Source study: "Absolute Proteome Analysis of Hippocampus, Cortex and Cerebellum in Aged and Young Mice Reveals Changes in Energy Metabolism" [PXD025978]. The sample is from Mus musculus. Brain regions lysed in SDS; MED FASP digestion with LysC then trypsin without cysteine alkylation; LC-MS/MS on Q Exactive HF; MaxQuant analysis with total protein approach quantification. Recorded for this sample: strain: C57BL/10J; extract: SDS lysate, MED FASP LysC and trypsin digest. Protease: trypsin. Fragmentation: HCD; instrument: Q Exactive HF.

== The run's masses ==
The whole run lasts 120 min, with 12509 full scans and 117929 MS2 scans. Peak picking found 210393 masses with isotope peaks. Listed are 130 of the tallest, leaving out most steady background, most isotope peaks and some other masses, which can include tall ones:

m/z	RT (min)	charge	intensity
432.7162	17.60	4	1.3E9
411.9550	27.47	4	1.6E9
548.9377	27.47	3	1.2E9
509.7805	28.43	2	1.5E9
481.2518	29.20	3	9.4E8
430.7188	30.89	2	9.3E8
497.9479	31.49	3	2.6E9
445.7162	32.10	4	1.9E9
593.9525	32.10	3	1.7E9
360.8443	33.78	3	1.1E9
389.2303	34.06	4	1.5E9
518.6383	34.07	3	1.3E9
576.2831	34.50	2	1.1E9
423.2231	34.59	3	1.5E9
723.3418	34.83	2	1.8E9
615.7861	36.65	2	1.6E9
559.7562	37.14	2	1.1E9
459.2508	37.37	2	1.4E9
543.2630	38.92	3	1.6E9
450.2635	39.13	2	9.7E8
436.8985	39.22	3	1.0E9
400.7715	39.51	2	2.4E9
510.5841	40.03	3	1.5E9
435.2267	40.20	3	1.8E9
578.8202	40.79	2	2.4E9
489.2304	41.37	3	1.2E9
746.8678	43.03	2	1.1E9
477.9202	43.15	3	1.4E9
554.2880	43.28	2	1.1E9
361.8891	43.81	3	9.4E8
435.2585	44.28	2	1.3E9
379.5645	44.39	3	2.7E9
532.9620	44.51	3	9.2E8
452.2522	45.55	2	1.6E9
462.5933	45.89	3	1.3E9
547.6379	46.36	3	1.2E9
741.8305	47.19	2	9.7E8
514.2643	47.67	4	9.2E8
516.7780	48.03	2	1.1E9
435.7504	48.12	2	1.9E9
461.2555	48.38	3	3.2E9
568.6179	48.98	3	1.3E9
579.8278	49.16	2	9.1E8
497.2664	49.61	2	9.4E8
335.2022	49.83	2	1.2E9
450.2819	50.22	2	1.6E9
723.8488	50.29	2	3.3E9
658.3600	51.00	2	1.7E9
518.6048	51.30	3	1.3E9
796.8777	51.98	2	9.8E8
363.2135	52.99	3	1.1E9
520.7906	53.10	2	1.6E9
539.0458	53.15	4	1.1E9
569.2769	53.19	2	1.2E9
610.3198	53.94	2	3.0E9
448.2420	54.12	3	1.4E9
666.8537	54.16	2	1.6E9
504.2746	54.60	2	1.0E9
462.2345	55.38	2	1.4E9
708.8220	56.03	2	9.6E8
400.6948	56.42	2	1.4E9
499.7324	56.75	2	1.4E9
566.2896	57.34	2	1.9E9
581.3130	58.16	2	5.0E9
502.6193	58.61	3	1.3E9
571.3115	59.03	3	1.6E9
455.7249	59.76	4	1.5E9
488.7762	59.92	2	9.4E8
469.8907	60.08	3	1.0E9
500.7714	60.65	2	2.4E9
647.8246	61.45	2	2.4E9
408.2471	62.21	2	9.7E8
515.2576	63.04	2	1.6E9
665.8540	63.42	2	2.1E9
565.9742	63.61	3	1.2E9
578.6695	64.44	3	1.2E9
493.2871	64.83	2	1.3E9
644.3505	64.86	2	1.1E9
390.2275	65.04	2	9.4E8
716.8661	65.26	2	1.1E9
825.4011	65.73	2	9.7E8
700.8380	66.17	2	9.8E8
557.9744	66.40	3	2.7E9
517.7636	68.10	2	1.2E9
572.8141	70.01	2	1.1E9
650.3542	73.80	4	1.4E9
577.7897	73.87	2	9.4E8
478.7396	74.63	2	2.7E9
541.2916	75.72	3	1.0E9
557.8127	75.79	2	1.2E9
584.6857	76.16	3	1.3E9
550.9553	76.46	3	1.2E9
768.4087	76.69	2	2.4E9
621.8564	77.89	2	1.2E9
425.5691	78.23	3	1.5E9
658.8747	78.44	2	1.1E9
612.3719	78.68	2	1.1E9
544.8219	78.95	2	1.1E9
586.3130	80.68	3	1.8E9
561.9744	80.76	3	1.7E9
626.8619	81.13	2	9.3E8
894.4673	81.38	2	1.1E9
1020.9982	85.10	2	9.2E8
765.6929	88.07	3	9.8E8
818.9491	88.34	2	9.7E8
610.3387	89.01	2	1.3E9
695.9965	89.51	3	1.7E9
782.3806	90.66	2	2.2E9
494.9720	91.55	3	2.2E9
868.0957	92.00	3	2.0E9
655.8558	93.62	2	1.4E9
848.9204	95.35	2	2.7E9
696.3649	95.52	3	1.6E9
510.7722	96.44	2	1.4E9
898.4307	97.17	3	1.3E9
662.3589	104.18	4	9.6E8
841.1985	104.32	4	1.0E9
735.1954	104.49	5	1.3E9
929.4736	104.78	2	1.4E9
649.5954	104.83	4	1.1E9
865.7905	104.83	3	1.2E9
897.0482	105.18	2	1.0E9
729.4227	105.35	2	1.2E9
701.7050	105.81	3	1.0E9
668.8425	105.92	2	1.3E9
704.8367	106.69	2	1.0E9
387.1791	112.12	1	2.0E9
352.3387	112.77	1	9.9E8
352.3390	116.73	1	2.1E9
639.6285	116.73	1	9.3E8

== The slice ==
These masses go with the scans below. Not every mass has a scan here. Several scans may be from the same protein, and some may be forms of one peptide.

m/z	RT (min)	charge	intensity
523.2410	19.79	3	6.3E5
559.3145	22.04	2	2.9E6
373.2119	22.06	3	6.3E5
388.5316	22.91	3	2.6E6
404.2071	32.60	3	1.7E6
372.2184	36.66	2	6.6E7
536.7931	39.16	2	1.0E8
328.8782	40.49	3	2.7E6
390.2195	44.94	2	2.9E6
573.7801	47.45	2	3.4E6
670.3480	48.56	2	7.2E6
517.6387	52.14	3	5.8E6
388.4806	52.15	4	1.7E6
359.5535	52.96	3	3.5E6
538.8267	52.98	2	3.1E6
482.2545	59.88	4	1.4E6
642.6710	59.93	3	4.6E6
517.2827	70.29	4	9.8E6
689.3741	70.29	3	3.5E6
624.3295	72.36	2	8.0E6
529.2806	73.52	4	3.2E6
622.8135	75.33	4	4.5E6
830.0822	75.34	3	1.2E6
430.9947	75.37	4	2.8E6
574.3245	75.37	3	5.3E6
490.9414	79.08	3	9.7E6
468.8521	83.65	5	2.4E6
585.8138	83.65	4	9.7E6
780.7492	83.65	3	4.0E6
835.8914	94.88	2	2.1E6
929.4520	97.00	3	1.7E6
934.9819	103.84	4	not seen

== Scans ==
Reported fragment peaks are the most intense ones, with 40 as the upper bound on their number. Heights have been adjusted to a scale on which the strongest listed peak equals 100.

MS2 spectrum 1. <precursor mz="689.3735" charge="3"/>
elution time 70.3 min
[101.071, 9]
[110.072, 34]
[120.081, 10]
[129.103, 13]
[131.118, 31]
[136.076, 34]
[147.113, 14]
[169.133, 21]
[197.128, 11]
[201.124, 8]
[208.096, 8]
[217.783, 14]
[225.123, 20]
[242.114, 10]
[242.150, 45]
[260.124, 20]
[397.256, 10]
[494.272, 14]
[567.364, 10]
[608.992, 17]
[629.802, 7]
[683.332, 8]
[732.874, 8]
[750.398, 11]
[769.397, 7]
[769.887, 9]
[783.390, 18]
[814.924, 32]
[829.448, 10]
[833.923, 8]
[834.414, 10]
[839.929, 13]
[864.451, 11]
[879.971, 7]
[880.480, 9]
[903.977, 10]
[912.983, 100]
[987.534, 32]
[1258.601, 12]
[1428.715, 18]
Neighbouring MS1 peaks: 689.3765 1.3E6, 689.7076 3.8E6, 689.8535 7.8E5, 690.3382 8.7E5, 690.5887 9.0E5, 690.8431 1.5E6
First choice: IQPVEVDRYGNIDVAHLK
Conf.: 90%
From: Glycine dehydrogenase (decarboxylating), mitochondrial (Gldc, Q91W43)
Peak identities: 101.07 Q immonium, 110.07 H immonium, 129.10 y1-H2O, 136.08 Y immonium, 147.11 y1, 169.13 int(PV-CO), 197.13 int(PV), 225.12 b2-NH3, 242.15 b2, 397.26 y3, 567.36 y5, 608.99 y16+++, 750.40 y13++, 814.92 y14++, 864.45 y15++, 912.98 y16++

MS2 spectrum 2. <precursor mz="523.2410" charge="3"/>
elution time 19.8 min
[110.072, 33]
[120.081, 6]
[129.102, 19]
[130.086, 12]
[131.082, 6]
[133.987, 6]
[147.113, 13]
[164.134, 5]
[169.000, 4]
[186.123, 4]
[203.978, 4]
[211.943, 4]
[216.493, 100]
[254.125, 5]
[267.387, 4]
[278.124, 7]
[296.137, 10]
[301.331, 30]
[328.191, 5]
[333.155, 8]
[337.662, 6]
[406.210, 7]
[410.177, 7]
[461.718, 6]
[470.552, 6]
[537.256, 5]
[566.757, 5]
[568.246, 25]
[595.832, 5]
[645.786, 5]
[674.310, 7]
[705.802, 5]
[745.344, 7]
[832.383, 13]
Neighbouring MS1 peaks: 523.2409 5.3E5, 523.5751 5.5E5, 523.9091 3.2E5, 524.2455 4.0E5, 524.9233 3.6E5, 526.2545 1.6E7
First choice: SAHGTNPASAHMAGMK
Conf.: 99%
From: Glycine dehydrogenase (decarboxylating), mitochondrial (Gldc, Q91W43)
Peak identities: 110.07 H immonium, 129.10 y1-H2O, 130.09 y1-NH3, 131.08 a2, 147.11 y1, 278.12 b3-H2O, 296.14 b3, 333.16 b7++, 337.66 y6++, 406.21 y4, 410.18 int(HGTN), 470.55 y14+++, 537.26 y5, 568.25 b6, 645.79 b14++, 674.31 y6, 745.34 y7, 832.38 y8

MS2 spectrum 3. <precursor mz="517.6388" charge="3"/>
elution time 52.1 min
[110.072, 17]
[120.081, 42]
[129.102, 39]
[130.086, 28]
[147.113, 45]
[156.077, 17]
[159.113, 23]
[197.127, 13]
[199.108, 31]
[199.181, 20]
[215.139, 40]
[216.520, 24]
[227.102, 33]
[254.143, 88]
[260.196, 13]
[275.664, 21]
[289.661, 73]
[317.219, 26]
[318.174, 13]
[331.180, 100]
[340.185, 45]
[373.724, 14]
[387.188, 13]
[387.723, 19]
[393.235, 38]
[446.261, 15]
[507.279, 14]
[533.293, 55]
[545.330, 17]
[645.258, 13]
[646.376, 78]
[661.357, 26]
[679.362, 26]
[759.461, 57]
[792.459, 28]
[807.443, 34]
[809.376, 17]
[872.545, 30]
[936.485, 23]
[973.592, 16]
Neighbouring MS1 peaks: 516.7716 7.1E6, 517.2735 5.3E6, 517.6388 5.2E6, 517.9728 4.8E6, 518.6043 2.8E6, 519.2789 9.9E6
First choice: RVHNATLILSEGLK
Conf.: 99%
From: Glycine dehydrogenase (decarboxylating), mitochondrial (Gldc, Q91W43)
Peak identities: 110.07 H immonium, 120.08 b2-NH3++, 129.10 y1-H2O, 130.09 y1-NH3, 147.11 y1, 159.11 y3++, 197.13 int(TL-H2O), 215.14 int(TL), 254.14 b4++, 260.20 y2, 289.66 b5++, 317.22 y3, 331.18 b6-H2O++, 340.19 b6++, 387.19 int(LSEG), 387.72 b7-H2O++, 393.24 b3, 446.26 y4, 507.28 b4, 533.29 y5, 646.38 y6, 661.36 b6-H2O, 679.36 b6, 759.46 y7, 872.55 y8, 973.59 y9

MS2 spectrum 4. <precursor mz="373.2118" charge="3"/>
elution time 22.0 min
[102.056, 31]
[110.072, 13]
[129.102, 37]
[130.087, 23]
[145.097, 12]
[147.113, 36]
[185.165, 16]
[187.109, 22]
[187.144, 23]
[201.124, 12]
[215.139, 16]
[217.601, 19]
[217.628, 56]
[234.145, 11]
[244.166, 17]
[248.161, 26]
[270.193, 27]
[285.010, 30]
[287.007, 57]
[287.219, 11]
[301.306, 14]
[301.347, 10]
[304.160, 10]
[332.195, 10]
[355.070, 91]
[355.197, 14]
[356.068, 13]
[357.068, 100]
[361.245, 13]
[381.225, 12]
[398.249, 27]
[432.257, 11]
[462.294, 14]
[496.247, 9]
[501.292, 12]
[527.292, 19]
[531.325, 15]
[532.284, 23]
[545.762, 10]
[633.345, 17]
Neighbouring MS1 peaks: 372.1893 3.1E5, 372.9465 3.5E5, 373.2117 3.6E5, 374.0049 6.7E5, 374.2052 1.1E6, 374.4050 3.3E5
First choice: RLQEETLTK
Conf.: 99%
From: KH domain-containing, RNA-binding, signal transduction-associated protein 3 (Khdrbs3, Q9R226)
Peak identities: 102.06 E immonium, 129.10 y1-H2O, 130.09 y1-NH3, 147.11 y1, 248.16 y2, 270.19 b2, 361.25 y3, 381.23 b3-NH3, 398.25 b3, 462.29 y4, 527.29 b4

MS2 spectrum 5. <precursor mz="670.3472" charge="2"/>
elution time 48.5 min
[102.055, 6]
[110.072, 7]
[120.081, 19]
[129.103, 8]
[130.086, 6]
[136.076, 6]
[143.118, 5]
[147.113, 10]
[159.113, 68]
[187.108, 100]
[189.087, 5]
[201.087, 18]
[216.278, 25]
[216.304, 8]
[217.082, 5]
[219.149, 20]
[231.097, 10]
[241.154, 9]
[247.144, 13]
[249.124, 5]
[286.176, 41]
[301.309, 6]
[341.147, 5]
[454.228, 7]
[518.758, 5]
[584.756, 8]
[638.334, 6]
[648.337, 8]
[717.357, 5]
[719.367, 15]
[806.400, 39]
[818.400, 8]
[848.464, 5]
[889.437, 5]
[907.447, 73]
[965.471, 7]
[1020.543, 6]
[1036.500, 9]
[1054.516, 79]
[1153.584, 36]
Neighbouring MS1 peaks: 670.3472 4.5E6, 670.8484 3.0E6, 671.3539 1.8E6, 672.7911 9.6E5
First choice: SVVFTSARATTEA
Conf.: 99%
From: Carbonic anhydrase 14 (Ca14, Q9WVT6)
Peak identities: 102.06 E immonium, 120.08 F immonium, 159.11 a2, 187.11 b2, 189.09 int(TS), 201.09 y2-H2O, 219.15 int(VF-CO), 231.10 int(TE), 247.14 int(VF), 249.12 int(FT), 286.18 b3, 454.23 y9++, 518.76 y10-H2O++, 648.34 y6, 719.37 y7, 806.40 y8, 848.46 b8, 889.44 y9-H2O, 907.45 y9, 1020.54 b10, 1036.50 y10-H2O, 1054.52 y10, 1153.58 y11

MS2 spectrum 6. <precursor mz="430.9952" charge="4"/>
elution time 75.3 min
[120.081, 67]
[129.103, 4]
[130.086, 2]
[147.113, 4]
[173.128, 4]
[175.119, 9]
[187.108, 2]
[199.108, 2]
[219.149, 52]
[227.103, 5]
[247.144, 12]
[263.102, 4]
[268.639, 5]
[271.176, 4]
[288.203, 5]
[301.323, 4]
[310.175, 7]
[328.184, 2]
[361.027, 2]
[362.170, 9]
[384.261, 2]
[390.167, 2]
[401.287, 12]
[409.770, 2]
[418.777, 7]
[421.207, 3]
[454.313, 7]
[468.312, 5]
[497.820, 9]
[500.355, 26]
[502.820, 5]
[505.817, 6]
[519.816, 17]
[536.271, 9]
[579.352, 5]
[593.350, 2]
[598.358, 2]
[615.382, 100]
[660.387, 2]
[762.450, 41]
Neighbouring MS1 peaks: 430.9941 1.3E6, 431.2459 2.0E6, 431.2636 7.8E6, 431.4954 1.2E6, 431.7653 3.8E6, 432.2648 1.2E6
First choice: IRRIPLSVCFPEYK
Conf.: 90%
From: Guanine nucleotide-binding protein G(z) subunit alpha (Gnaz, O70443)
Peak identities: 120.08 F immonium, 129.10 y1-H2O, 130.09 y1-NH3, 147.11 y1, 268.64 y4++, 310.18 y2, 390.17 int(PEY), 409.77 b7-H2O++, 418.78 b7++, 421.21 y3-H2O, 468.31 b8++, 519.82 b9++, 536.27 y4, 593.35 b10++
Probably mixed in: VFDVIIR (2+, m/z 431.26): 175.12 y1, 247.14 b2, 288.20 y2, 362.17 b3, 401.29 y3, 500.36 y4, 615.38 y5, 762.45 y6

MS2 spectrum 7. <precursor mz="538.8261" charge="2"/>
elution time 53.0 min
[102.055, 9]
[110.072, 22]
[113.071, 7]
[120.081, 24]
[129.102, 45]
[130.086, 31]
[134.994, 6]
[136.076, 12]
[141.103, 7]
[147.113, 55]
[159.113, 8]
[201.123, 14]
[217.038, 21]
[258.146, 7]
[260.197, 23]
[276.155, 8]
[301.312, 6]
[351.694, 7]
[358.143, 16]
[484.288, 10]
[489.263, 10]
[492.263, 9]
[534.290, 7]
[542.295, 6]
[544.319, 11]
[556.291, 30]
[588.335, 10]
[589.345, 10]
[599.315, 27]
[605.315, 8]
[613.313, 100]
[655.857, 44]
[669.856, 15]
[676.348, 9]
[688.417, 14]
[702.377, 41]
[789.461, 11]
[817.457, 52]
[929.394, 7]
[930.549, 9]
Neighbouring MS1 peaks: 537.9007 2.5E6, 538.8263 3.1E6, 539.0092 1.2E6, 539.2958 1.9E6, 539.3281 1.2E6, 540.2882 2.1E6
First choice: YRGVLVELK
Conf.: 98%
From: Glycine dehydrogenase (decarboxylating), mitochondrial (Gldc, Q91W43)
Peak identities: 102.06 E immonium, 129.10 y1-H2O, 130.09 y1-NH3, 136.08 Y immonium, 147.11 y1, 260.20 y2, 589.35 b5, 688.42 b6, 789.46 a7, 817.46 b7, 930.55 b8

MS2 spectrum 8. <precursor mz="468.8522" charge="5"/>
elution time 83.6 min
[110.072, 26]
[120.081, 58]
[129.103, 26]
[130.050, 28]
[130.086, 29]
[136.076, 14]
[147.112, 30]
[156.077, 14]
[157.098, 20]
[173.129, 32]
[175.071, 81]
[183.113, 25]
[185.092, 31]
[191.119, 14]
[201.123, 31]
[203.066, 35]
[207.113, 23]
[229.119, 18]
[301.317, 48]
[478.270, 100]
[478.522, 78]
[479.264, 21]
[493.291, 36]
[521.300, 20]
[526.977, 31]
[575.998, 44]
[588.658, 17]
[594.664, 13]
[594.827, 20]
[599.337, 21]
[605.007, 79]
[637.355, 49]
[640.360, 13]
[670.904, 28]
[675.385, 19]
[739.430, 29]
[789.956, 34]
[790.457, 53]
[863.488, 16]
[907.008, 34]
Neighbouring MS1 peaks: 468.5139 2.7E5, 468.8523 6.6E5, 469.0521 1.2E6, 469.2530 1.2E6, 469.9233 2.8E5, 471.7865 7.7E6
First choice: DSLDPSFTHALRLVNREIEK
Conf.: 90%
From: KH domain-containing, RNA-binding, signal transduction-associated protein 3 (Khdrbs3, Q9R226)
Peak identities: 110.07 H immonium, 120.08 F immonium, 129.10 y1-H2O, 130.09 y1-NH3, 147.11 y1, 157.10 int(PS-CO), 173.13 int(SL-CO), 175.07 a2, 183.11 int(SL-H2O), 185.09 int(PS), 201.12 int(SL), 203.07 b2, 229.12 int(LD), 493.29 y12+++, 526.98 y13+++, 576.00 y14+++, 605.01 y15+++, 637.36 y16+++, 670.90 y11++, 739.43 y12++, 789.96 y13++, 790.46 y13++ isotope, 863.49 y14++, 907.01 y15++

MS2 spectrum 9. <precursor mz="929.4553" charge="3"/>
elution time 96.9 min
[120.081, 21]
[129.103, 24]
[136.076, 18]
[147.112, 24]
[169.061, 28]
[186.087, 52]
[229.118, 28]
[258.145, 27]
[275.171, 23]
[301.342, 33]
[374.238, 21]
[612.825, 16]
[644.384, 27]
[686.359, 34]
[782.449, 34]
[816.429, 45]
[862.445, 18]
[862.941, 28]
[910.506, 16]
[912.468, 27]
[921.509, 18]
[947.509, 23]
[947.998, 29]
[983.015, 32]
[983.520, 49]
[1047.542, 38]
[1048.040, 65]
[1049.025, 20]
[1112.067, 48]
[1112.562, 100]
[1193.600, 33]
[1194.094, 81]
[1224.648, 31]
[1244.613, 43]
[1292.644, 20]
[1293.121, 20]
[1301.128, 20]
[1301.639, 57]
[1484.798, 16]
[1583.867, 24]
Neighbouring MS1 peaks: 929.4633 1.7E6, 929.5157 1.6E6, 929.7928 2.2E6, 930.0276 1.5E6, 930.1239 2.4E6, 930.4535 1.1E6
First choice: GQNTYEEAAVYIQRQFEDLNRNK
Conf.: 90%
From: Guanine nucleotide-binding protein G(z) subunit alpha (Gnaz, O70443)
Peak identities: 120.08 F immonium, 129.10 y1-H2O, 136.08 Y immonium, 147.11 y1, 169.06 b2-NH3, 186.09 b2, 644.38 y5, 862.45 y13++, 862.94 y13++ isotope, 947.51 y15++, 983.02 y16++, 983.52 y16++ isotope, 1047.54 y17++, 1048.04 y17++ isotope, 1112.07 y18++, 1112.56 y18++ isotope, 1193.60 y19++, 1194.09 y19++ isotope, 1292.64 y21-NH3++, 1301.13 y21++, 1301.64 y21++ isotope

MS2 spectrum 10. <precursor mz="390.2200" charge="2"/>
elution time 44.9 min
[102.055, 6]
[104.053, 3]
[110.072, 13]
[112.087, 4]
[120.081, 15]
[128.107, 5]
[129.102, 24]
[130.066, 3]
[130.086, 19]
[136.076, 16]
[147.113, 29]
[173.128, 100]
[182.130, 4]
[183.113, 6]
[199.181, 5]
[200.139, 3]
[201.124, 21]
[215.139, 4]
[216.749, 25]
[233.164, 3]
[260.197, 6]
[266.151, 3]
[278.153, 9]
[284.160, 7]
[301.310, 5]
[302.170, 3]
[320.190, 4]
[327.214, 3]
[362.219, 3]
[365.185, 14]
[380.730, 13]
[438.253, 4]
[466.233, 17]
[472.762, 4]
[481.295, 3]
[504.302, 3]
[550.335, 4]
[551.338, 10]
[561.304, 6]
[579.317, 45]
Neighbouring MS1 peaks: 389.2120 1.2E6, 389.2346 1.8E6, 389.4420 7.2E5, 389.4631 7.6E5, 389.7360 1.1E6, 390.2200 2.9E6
First choice: SILTSMK
Conf.: 95%
From: Tryptophan--tRNA ligase, mitochondrial (Wars2, Q9CYK1)
Peak identities: 104.05 M immonium, 129.10 y1-H2O, 130.09 y1-NH3, 147.11 y1, 173.13 a2, 183.11 b2-H2O, 201.12 b2, 215.14 int(LT), 278.15 y2, 284.16 int(LTS-H2O), 302.17 int(LTS), 365.19 y3, 466.23 y4, 561.30 y5-H2O, 579.32 y5

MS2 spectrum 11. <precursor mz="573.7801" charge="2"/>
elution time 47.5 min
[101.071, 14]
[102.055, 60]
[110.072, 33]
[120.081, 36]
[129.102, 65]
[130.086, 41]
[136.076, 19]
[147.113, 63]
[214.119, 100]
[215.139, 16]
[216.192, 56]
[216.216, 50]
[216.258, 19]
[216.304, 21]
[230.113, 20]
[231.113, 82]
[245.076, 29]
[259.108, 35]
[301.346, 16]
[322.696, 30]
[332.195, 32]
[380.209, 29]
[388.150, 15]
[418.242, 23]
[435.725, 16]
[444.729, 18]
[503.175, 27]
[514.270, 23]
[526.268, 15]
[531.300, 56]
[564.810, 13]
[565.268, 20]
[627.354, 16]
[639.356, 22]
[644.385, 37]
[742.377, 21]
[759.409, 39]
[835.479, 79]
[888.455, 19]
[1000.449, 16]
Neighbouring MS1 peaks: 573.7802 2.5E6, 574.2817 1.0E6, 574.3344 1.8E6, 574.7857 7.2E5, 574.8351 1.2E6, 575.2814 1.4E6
First choice: [Gln->pyro-Glu]-QFEDLNRNK
Conf.: 99%
From: Guanine nucleotide-binding protein G(z) subunit alpha (Gnaz, O70443)
Peak identities: 101.07 Q immonium, 102.06 E immonium, 120.08 F immonium, 129.10 y1-H2O, 130.09 y1-NH3, 147.11 y1, 231.11 a2, 245.08 int(ED), 259.11 b2, 322.70 y5++, 380.21 y6++, 388.15 b3, 435.73 y7-H2O++, 444.73 y7++, 503.18 b4, 514.27 y4-NH3, 531.30 y4, 565.27 p-NH3++, 627.35 y5-NH3, 644.39 y5, 742.38 y6-NH3, 759.41 y6, 888.46 y7, 1000.45 b8

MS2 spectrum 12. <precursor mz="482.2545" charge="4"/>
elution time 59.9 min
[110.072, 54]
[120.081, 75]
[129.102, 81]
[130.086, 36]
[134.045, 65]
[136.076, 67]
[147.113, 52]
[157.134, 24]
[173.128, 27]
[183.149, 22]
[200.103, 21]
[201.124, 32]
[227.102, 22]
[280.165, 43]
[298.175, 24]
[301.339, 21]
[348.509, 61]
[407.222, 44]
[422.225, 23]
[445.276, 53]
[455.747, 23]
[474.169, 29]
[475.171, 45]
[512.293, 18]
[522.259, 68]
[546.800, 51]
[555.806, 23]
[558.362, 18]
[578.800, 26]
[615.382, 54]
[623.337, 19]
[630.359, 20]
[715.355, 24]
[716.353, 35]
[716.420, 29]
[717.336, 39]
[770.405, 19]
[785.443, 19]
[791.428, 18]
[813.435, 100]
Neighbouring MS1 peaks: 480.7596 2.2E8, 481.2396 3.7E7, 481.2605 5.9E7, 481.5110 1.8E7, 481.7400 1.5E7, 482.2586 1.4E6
First choice: RAGHQLQHDLFFDTLK
Conf.: 90%
From: Glycine dehydrogenase (decarboxylating), mitochondrial (Gldc, Q91W43)
Peak identities: 110.07 H immonium, 120.08 F immonium, 129.10 y1-H2O, 130.09 y1-NH3, 147.11 y1, 348.51 b9+++, 422.23 b4, 522.26 b9++, 578.80 b10++, 623.34 y5, 770.41 y6, 791.43 b7

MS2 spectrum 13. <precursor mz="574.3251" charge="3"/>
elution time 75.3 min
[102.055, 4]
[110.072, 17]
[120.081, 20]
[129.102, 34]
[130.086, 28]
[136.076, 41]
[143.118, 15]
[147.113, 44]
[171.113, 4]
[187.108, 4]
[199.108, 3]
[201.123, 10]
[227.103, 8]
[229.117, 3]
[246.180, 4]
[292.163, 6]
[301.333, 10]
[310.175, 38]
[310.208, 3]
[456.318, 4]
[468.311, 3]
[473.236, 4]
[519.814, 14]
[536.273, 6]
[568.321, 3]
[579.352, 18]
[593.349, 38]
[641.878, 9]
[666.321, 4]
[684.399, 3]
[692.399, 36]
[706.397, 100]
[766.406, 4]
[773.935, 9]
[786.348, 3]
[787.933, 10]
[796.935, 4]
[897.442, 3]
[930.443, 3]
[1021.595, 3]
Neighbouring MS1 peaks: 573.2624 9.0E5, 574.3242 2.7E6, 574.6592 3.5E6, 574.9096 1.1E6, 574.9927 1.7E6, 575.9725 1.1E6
Same neutral mass as scan 6, in a different charge state and at about the same time. The peaks in common include that scan's b8++, b9++, b10++, y1, y2 and y4.
First choice: IRRIPLSVCFPEYK
Conf.: 90%
From: Guanine nucleotide-binding protein G(z) subunit alpha (Gnaz, O70443)
Peak identities: 102.06 E immonium, 120.08 F immonium, 129.10 y1-H2O, 130.09 y1-NH3, 136.08 Y immonium, 147.11 y1, 187.11 int(SV), 199.11 int(PE-CO), 201.12 int(LS), 227.10 int(PE), 292.16 y2-H2O, 310.18 y2, 310.21 b5-NH3++, 468.31 b8++, 519.81 b9++, 536.27 y4, 568.32 p-H2O+++, 593.35 b10++, 641.88 b11++, 666.32 y5-NH3, 706.40 b12++, 786.35 y6, 787.93 b13++, 1021.60 b9-NH3

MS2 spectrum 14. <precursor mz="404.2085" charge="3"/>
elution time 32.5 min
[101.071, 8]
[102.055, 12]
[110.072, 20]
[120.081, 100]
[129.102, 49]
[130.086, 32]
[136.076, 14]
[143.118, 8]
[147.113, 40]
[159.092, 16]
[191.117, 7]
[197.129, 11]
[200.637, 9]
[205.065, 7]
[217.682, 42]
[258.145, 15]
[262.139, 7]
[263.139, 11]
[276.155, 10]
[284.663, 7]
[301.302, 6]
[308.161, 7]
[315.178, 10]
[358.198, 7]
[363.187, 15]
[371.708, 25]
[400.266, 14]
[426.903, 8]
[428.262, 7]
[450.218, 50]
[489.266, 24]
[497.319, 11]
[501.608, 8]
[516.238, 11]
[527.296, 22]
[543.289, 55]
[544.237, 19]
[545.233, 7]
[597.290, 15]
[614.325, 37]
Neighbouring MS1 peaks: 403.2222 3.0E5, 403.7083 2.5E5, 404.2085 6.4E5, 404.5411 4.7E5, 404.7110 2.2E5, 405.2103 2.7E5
First choice: GRTLDAFSSEK
Conf.: 99%
From: Serine/threonine-protein phosphatase CPPED1 (Cpped1, Q8BFS6)
Peak identities: 102.06 E immonium, 120.08 F immonium, 129.10 y1-H2O, 130.09 y1-NH3, 147.11 y1, 258.15 y2-H2O, 263.14 b5-H2O++, 276.16 y2, 315.18 b3, 363.19 y3, 400.27 a4, 428.26 b4, 450.22 y4, 543.29 b5, 597.29 y5, 614.33 b6

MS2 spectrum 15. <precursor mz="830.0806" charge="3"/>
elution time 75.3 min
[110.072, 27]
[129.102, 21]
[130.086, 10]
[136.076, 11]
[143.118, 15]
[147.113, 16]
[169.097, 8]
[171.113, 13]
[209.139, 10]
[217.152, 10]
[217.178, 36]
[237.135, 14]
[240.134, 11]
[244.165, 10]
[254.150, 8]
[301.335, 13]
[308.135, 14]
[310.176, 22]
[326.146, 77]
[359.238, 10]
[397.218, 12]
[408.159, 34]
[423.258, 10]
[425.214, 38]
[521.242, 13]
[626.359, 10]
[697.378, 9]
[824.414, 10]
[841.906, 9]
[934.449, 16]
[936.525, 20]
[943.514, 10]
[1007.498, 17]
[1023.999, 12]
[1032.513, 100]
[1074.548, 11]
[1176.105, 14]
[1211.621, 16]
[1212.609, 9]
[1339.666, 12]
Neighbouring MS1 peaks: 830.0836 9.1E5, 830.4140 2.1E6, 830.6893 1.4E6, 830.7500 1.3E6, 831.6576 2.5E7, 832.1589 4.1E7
First choice: STHVPVGEDQVQHMELVQDLAR
Conf.: 90%
From: Tryptophan--tRNA ligase, mitochondrial (Wars2, Q9CYK1)
Peak identities: 110.07 H immonium, 209.14 int(HV-CO), 237.14 int(HV), 254.15 int(PVG), 308.14 b3-H2O, 326.15 b3, 359.24 y3, 397.22 a4, 425.21 b4, 824.41 p-NH3+++, 934.45 y16++, 943.51 y8, 1024.00 y18-NH3++, 1032.51 y18++, 1074.55 y9, 1211.62 y10, 1339.67 y11

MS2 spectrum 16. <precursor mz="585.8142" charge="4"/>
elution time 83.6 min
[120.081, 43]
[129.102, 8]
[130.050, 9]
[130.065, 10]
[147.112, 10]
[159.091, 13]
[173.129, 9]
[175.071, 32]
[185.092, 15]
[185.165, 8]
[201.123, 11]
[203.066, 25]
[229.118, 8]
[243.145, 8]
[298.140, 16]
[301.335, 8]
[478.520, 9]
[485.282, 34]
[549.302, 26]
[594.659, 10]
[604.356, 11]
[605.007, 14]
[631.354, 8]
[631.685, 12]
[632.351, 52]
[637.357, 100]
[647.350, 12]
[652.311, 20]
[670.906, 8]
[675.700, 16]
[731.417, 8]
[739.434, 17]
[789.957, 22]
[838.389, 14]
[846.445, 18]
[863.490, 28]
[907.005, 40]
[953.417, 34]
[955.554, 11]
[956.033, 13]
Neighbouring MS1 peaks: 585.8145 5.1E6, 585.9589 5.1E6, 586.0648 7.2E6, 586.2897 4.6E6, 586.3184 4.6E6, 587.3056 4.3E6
The same neutral mass as scan 8, in a different charge state and at about the same time. Recurring here: scan 8's y1, y11++, y12++, y13++, y14++, y15++, y15+++ and y16+++.
First choice: DSLDPSFTHALRLVNREIEK
Conf.: 90%
From: KH domain-containing, RNA-binding, signal transduction-associated protein 3 (Khdrbs3, Q9R226)
Peak identities: 120.08 F immonium, 129.10 y1-H2O, 147.11 y1, 173.13 int(SL-CO), 175.07 a2, 185.09 int(PS), 201.12 int(SL), 203.07 b2, 229.12 int(LD), 298.14 b3-H2O, 605.01 y15+++, 637.36 y16+++, 670.91 y11++, 675.70 y17+++, 739.43 y12++, 789.96 y13++, 863.49 y14++, 907.01 y15++

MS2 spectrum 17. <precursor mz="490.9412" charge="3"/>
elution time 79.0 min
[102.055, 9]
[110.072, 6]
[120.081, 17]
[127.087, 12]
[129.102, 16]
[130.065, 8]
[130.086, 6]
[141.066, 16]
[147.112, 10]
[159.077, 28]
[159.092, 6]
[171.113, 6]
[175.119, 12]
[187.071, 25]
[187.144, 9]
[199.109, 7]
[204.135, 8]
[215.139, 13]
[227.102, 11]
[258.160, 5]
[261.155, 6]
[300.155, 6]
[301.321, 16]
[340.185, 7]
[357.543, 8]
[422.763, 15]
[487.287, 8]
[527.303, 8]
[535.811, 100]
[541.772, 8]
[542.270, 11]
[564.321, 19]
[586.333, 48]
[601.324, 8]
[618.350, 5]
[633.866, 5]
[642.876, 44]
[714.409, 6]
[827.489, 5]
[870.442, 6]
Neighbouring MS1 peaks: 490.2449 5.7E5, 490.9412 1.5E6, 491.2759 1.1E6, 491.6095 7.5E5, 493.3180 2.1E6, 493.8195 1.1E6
First choice: GEITPELLGVMRR
Conf.: 99%
From: Guanine nucleotide-binding protein G(z) subunit alpha (Gnaz, O70443)
Peak identities: 102.06 E immonium, 159.08 a2, 171.11 int(LG), 175.12 y1, 187.07 b2, 187.14 int(IT-CO), 199.11 int(TP), 215.14 int(IT), 227.10 int(PE), 300.16 b3, 340.19 int(PEL), 422.76 y7++, 487.29 y8++, 535.81 y9++, 586.33 y10++, 601.32 y5-NH3, 618.35 y5, 633.87 y11-H2O++, 642.88 y11++, 714.41 y6-NH3, 827.49 y7-NH3

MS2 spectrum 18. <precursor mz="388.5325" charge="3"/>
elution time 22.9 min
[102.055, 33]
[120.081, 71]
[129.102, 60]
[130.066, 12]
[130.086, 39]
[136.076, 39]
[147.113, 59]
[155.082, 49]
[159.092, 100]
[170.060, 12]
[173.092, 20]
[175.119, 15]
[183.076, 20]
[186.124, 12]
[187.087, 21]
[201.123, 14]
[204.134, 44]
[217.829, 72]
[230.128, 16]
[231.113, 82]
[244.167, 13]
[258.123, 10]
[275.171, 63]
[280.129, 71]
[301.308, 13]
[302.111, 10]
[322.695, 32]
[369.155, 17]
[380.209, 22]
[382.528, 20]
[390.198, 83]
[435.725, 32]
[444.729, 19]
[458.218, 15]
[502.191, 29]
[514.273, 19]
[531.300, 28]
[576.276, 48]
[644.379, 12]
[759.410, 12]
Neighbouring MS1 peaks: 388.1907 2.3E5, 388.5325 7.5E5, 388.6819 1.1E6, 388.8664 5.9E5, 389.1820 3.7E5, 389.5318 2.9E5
Compared with scan 11, this peptide measures about 17.03 Da heavier. Recurring here: scan 11's y1, y4, y5, y5++, y6, y6++ and y7++.
First choice: QFEDLNRNK
Conf.: 99%
From: Guanine nucleotide-binding protein G(z) subunit alpha (Gnaz, O70443)
Peak identities: 102.06 E immonium, 120.08 F immonium, 129.10 y1-H2O, 130.09 y1-NH3, 147.11 y1, 258.12 b2-H2O, 322.70 y5++, 380.21 y6++, 382.53 p-H2O+++, 435.73 y7-H2O++, 444.73 y7++, 502.19 b4-H2O, 514.27 y4-NH3, 531.30 y4, 644.38 y5, 759.41 y6

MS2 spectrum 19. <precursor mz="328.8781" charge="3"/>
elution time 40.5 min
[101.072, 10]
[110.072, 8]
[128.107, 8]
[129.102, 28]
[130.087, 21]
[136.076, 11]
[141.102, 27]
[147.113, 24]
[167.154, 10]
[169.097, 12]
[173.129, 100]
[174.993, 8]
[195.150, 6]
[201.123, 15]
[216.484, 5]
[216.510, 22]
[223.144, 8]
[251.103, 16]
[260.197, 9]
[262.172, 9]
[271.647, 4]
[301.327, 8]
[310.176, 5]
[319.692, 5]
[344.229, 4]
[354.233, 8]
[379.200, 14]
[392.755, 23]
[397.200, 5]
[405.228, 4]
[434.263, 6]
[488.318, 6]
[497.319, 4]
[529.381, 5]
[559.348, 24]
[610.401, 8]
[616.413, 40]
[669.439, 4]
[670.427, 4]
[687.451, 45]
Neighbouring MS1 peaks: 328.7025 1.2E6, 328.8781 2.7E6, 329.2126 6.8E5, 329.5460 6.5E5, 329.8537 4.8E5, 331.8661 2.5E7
First choice: TVPASIRLK
Conf.: 99%
From: Glycine dehydrogenase (decarboxylating), mitochondrial (Gldc, Q91W43)
Peak identities: 129.10 y1-H2O, 130.09 y1-NH3, 141.10 int(PA-CO), 147.11 y1, 169.10 int(PA), 173.13 a2, 201.12 b2, 260.20 y2, 262.17 y7+++, 344.23 y6++, 392.76 y7++, 529.38 y4, 616.41 y5, 669.44 y6-H2O, 670.43 y6-NH3, 687.45 y6

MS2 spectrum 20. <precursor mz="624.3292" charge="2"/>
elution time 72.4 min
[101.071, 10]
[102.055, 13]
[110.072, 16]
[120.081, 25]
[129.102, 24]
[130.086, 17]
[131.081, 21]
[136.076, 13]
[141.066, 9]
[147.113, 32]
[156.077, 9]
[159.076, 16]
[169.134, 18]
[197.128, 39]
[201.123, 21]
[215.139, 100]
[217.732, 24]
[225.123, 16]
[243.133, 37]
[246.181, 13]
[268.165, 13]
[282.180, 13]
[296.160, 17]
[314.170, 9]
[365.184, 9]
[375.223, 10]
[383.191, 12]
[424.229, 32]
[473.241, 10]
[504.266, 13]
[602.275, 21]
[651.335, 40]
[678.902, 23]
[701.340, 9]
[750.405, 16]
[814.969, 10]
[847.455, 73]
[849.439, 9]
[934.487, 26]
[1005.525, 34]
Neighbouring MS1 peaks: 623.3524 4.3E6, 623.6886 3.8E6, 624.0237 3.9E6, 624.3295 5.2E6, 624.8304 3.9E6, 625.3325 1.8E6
First choice: ELASPVFEEVK
Conf.: 99%
From: Tryptophan--tRNA ligase, mitochondrial (Wars2, Q9CYK1)
Peak identities: 102.06 a1, 120.08 F immonium, 129.10 y1-H2O, 130.09 y1-NH3, 131.08 int(AS-CO), 141.07 int(AS-H2O), 147.11 y1, 159.08 int(AS), 169.13 int(PV-CO), 197.13 int(PV), 215.14 a2, 225.12 b2-H2O, 243.13 b2, 246.18 y2, 296.16 b3-H2O, 314.17 b3, 375.22 y3, 383.19 b4-H2O, 424.23 y7++, 473.24 int(PVFE), 504.27 y4, 651.34 y5, 750.41 y6, 847.46 y7, 934.49 y8, 1005.53 y9

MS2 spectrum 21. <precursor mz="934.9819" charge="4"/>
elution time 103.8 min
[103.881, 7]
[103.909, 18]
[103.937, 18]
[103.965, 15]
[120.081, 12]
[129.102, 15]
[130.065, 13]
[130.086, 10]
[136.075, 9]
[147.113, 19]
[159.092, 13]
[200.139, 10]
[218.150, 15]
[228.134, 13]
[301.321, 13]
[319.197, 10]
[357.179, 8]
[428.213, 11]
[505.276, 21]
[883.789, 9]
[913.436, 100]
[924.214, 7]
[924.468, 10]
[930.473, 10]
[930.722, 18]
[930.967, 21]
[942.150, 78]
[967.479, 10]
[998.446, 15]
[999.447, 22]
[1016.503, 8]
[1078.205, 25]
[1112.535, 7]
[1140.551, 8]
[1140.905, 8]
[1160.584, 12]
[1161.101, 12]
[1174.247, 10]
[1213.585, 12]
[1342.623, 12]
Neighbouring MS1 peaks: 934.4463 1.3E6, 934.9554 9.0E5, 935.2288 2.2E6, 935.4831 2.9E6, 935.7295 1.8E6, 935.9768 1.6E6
First choice: no confident match

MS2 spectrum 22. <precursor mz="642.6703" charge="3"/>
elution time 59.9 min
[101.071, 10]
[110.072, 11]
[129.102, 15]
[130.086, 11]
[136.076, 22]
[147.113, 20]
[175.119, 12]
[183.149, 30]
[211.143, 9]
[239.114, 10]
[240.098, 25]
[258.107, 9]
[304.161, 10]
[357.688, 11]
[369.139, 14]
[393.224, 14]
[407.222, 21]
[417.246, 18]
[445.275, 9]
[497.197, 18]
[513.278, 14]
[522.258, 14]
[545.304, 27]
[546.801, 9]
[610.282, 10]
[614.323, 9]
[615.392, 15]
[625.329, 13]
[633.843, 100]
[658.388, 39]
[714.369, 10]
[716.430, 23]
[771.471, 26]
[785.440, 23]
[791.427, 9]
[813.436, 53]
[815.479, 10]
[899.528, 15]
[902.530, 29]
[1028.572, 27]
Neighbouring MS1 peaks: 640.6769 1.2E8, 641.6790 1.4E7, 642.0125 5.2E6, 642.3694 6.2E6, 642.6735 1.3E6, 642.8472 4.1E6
The same neutral mass as scan 12, in a different charge state and at about the same time. Shared peaks include scan 12's b7, b9++ and y1.
First choice: RAGHQLQHDLFFDTLK
Conf.: 60%
Next best: something else - 40%
From: Glycine dehydrogenase (decarboxylating), mitochondrial (Gldc, Q91W43), if the peptide is right
Peak identities: 101.07 Q immonium, 110.07 H immonium, 129.10 y1-H2O, 130.09 y1-NH3, 147.11 y1, 522.26 b9++, 791.43 b7

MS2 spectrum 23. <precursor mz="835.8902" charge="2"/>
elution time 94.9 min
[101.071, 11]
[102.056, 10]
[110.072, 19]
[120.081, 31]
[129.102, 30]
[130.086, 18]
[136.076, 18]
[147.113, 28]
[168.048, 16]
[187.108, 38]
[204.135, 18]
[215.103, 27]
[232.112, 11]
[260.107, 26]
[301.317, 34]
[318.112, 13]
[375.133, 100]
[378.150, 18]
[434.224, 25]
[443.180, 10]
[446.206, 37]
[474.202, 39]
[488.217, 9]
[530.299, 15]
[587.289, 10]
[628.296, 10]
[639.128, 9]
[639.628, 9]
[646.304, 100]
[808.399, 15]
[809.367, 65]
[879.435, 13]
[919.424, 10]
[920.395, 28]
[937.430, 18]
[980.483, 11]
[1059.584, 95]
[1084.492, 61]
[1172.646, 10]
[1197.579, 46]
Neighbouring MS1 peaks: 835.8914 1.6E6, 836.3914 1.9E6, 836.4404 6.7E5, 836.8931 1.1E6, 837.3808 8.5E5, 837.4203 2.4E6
First choice: DVCGVLFQYPDTEGK
Conf.: 99%
From: Glycine dehydrogenase (decarboxylating), mitochondrial (Gldc, Q91W43)
Peak identities: 101.07 Q immonium, 102.06 E immonium, 120.08 F immonium, 129.10 y1-H2O, 130.09 y1-NH3, 136.08 Y immonium, 147.11 y1, 187.11 a2, 204.14 y2, 215.10 b2, 260.11 int(VCG), 318.11 b3, 375.13 b4, 434.22 y4, 443.18 int(PDTE), 446.21 a5, 474.20 b5, 587.29 b6, 628.30 y6-H2O, 646.30 y6, 809.37 y7, 919.42 y8-H2O, 920.40 y8-NH3, 937.43 y8, 1084.49 y9, 1197.58 y10

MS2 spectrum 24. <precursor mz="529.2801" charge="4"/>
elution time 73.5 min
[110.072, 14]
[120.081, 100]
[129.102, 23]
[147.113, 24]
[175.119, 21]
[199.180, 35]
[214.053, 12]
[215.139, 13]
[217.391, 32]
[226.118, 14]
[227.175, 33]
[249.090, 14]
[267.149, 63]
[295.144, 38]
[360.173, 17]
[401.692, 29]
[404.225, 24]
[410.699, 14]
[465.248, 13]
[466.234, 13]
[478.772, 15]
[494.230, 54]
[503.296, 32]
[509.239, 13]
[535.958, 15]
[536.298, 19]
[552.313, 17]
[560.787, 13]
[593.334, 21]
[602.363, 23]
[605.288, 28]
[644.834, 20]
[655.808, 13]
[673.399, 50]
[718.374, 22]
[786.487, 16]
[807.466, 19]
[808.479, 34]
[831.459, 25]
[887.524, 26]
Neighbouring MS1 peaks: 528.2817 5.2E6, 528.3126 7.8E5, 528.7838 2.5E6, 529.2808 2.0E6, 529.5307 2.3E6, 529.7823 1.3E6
First choice: FFVDPRCHPQTIAVVQTR
Conf.: 99%
From: Glycine dehydrogenase (decarboxylating), mitochondrial (Gldc, Q91W43)
Peak identities: 110.07 H immonium, 120.08 F immonium, 175.12 y1, 215.14 int(TI), 226.12 int(PQ), 267.15 a2, 295.14 b2, 404.23 y3, 494.23 int(PRCH), 503.30 y4, 509.24 b4, 535.96 y14+++, 536.30 y14+++ isotope, 602.36 y5, 605.29 b10-H2O++, 655.81 b11-H2O++, 673.40 y6, 786.49 y7, 887.52 y8

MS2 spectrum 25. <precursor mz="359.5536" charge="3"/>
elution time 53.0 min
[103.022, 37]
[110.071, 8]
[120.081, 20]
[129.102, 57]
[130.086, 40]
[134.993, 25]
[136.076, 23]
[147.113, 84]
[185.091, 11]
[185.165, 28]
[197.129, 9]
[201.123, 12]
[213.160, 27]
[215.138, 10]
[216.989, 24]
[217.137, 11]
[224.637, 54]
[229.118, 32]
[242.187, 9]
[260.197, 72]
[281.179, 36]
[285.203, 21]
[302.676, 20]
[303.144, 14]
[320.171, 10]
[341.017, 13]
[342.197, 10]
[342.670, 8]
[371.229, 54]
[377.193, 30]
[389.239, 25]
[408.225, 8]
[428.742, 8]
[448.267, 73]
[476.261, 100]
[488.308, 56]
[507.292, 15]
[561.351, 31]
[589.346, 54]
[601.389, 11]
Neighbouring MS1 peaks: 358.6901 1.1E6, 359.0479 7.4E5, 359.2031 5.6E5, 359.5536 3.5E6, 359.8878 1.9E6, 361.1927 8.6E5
Same neutral mass as scan 7, at another charge and at about the same time. Recurring here: that scan's b5, y1 and y2.
First choice: YRGVLVELK
Conf.: 99%
From: Glycine dehydrogenase (decarboxylating), mitochondrial (Gldc, Q91W43)
Peak identities: 129.10 y1-H2O, 130.09 y1-NH3, 136.08 Y immonium, 147.11 y1, 185.17 int(VL-CO), 201.12 int(VE-CO), 213.16 int(VL), 229.12 int(VE), 242.19 y2-H2O, 260.20 y2, 303.14 b2-NH3, 320.17 b2, 371.23 y3-H2O, 377.19 b3, 389.24 y3, 448.27 a4, 476.26 b4, 488.31 y4, 561.35 a5, 589.35 b5, 601.39 y5

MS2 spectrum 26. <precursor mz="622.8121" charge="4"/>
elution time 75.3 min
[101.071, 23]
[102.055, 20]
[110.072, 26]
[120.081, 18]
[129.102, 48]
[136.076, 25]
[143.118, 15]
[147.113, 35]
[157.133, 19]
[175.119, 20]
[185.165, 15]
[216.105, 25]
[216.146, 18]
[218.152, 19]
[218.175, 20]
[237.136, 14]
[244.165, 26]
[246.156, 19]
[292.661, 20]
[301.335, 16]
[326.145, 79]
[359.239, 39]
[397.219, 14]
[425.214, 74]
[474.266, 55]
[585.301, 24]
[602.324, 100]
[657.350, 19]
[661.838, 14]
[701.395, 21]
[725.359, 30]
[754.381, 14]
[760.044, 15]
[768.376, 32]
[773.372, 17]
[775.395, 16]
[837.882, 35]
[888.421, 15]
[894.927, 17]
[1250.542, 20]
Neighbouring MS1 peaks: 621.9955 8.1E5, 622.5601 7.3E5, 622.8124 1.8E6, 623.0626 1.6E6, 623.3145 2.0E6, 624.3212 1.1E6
The same neutral mass as scan 15, at another charge and at about the same time. The peaks in common include scan 15's b3, b4 and y3.
First choice: STHVPVGEDQVQHMELVQDLAR
Conf.: 90%
From: Tryptophan--tRNA ligase, mitochondrial (Wars2, Q9CYK1)
Peak identities: 101.07 Q immonium, 102.06 E immonium, 110.07 H immonium, 175.12 y1, 237.14 int(HV), 246.16 y2, 292.66 y5-H2O++, 326.15 b3, 359.24 y3, 397.22 a4, 425.21 b4, 474.27 y4, 585.30 y5-NH3, 602.32 y5, 661.84 y11-NH3++, 701.40 y6, 775.40 y13-NH3++, 837.88 b15++

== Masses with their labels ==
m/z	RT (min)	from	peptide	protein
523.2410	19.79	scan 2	SAHGTNPASAHMAGMK	Gldc
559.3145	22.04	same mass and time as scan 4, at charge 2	RLQEETLTK	Khdrbs3
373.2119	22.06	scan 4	RLQEETLTK	Khdrbs3
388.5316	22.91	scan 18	QFEDLNRNK	Gnaz
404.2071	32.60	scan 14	GRTLDAFSSEK	Cpped1
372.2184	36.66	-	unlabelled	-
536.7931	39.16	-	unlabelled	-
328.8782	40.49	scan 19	TVPASIRLK	Gldc
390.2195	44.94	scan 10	SILTSMK	Wars2
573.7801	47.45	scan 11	[Gln->pyro-Glu]-QFEDLNRNK	Gnaz
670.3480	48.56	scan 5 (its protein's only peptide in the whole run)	SVVFTSARATTEA	Ca14 (rests on one peptide)
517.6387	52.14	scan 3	RVHNATLILSEGLK	Gldc
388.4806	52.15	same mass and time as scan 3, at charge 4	RVHNATLILSEGLK	Gldc
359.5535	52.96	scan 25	YRGVLVELK	Gldc
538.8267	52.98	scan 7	YRGVLVELK	Gldc
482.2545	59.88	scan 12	RAGHQLQHDLFFDTLK	Gldc
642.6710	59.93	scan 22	RAGHQLQHDLFFDTLK (uncertain)	Gldc, if the peptide is right
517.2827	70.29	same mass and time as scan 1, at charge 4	IQPVEVDRYGNIDVAHLK	Gldc
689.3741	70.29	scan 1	IQPVEVDRYGNIDVAHLK	Gldc
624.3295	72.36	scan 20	ELASPVFEEVK	Wars2
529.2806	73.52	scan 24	FFVDPRCHPQTIAVVQTR	Gldc
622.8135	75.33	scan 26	STHVPVGEDQVQHMELVQDLAR	Wars2
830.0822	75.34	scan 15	STHVPVGEDQVQHMELVQDLAR	Wars2
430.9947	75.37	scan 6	IRRIPLSVCFPEYK	Gnaz
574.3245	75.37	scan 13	IRRIPLSVCFPEYK	Gnaz
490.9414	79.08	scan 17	GEITPELLGVMRR	Gnaz
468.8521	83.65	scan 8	DSLDPSFTHALRLVNREIEK	Khdrbs3
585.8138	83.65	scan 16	DSLDPSFTHALRLVNREIEK	Khdrbs3
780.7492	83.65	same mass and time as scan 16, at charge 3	DSLDPSFTHALRLVNREIEK	Khdrbs3
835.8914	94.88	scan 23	DVCGVLFQYPDTEGK	Gldc
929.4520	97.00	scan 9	GQNTYEEAAVYIQRQFEDLNRNK	Gnaz
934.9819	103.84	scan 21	unlabelled	-

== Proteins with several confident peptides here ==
- Scans 1, 2, 3, 7, 12, 19, 23, 24 and 25: 8 peptides of Glycine dehydrogenase (decarboxylating), mitochondrial (Gldc, Q91W43). These scans cover residues 99-107, 224-241, 244-252, 263-277, 415-444 and 654-687 of its 1025 residues. Scan 22 may belong here too.
- Scans 4, 8 and 16: 2 peptides of KH domain-containing, RNA-binding, signal transduction-associated protein 3 (Khdrbs3, Q9R226). These scans cover residues 14-33 and 86-94 of its 346 residues.
- Scans 6, 9, 11, 13, 17 and 18: 4 peptides of Guanine nucleotide-binding protein G(z) subunit alpha (Gnaz, O70443). These scans cover residues 118-130 and 279-315 of its 355 residues.
- Scans 10, 15, 20 and 26: 3 peptides of Tryptophan--tRNA ligase, mitochondrial (Wars2, Q9CYK1). These scans cover residues 173-194, 209-215 and 344-354 of its 360 residues.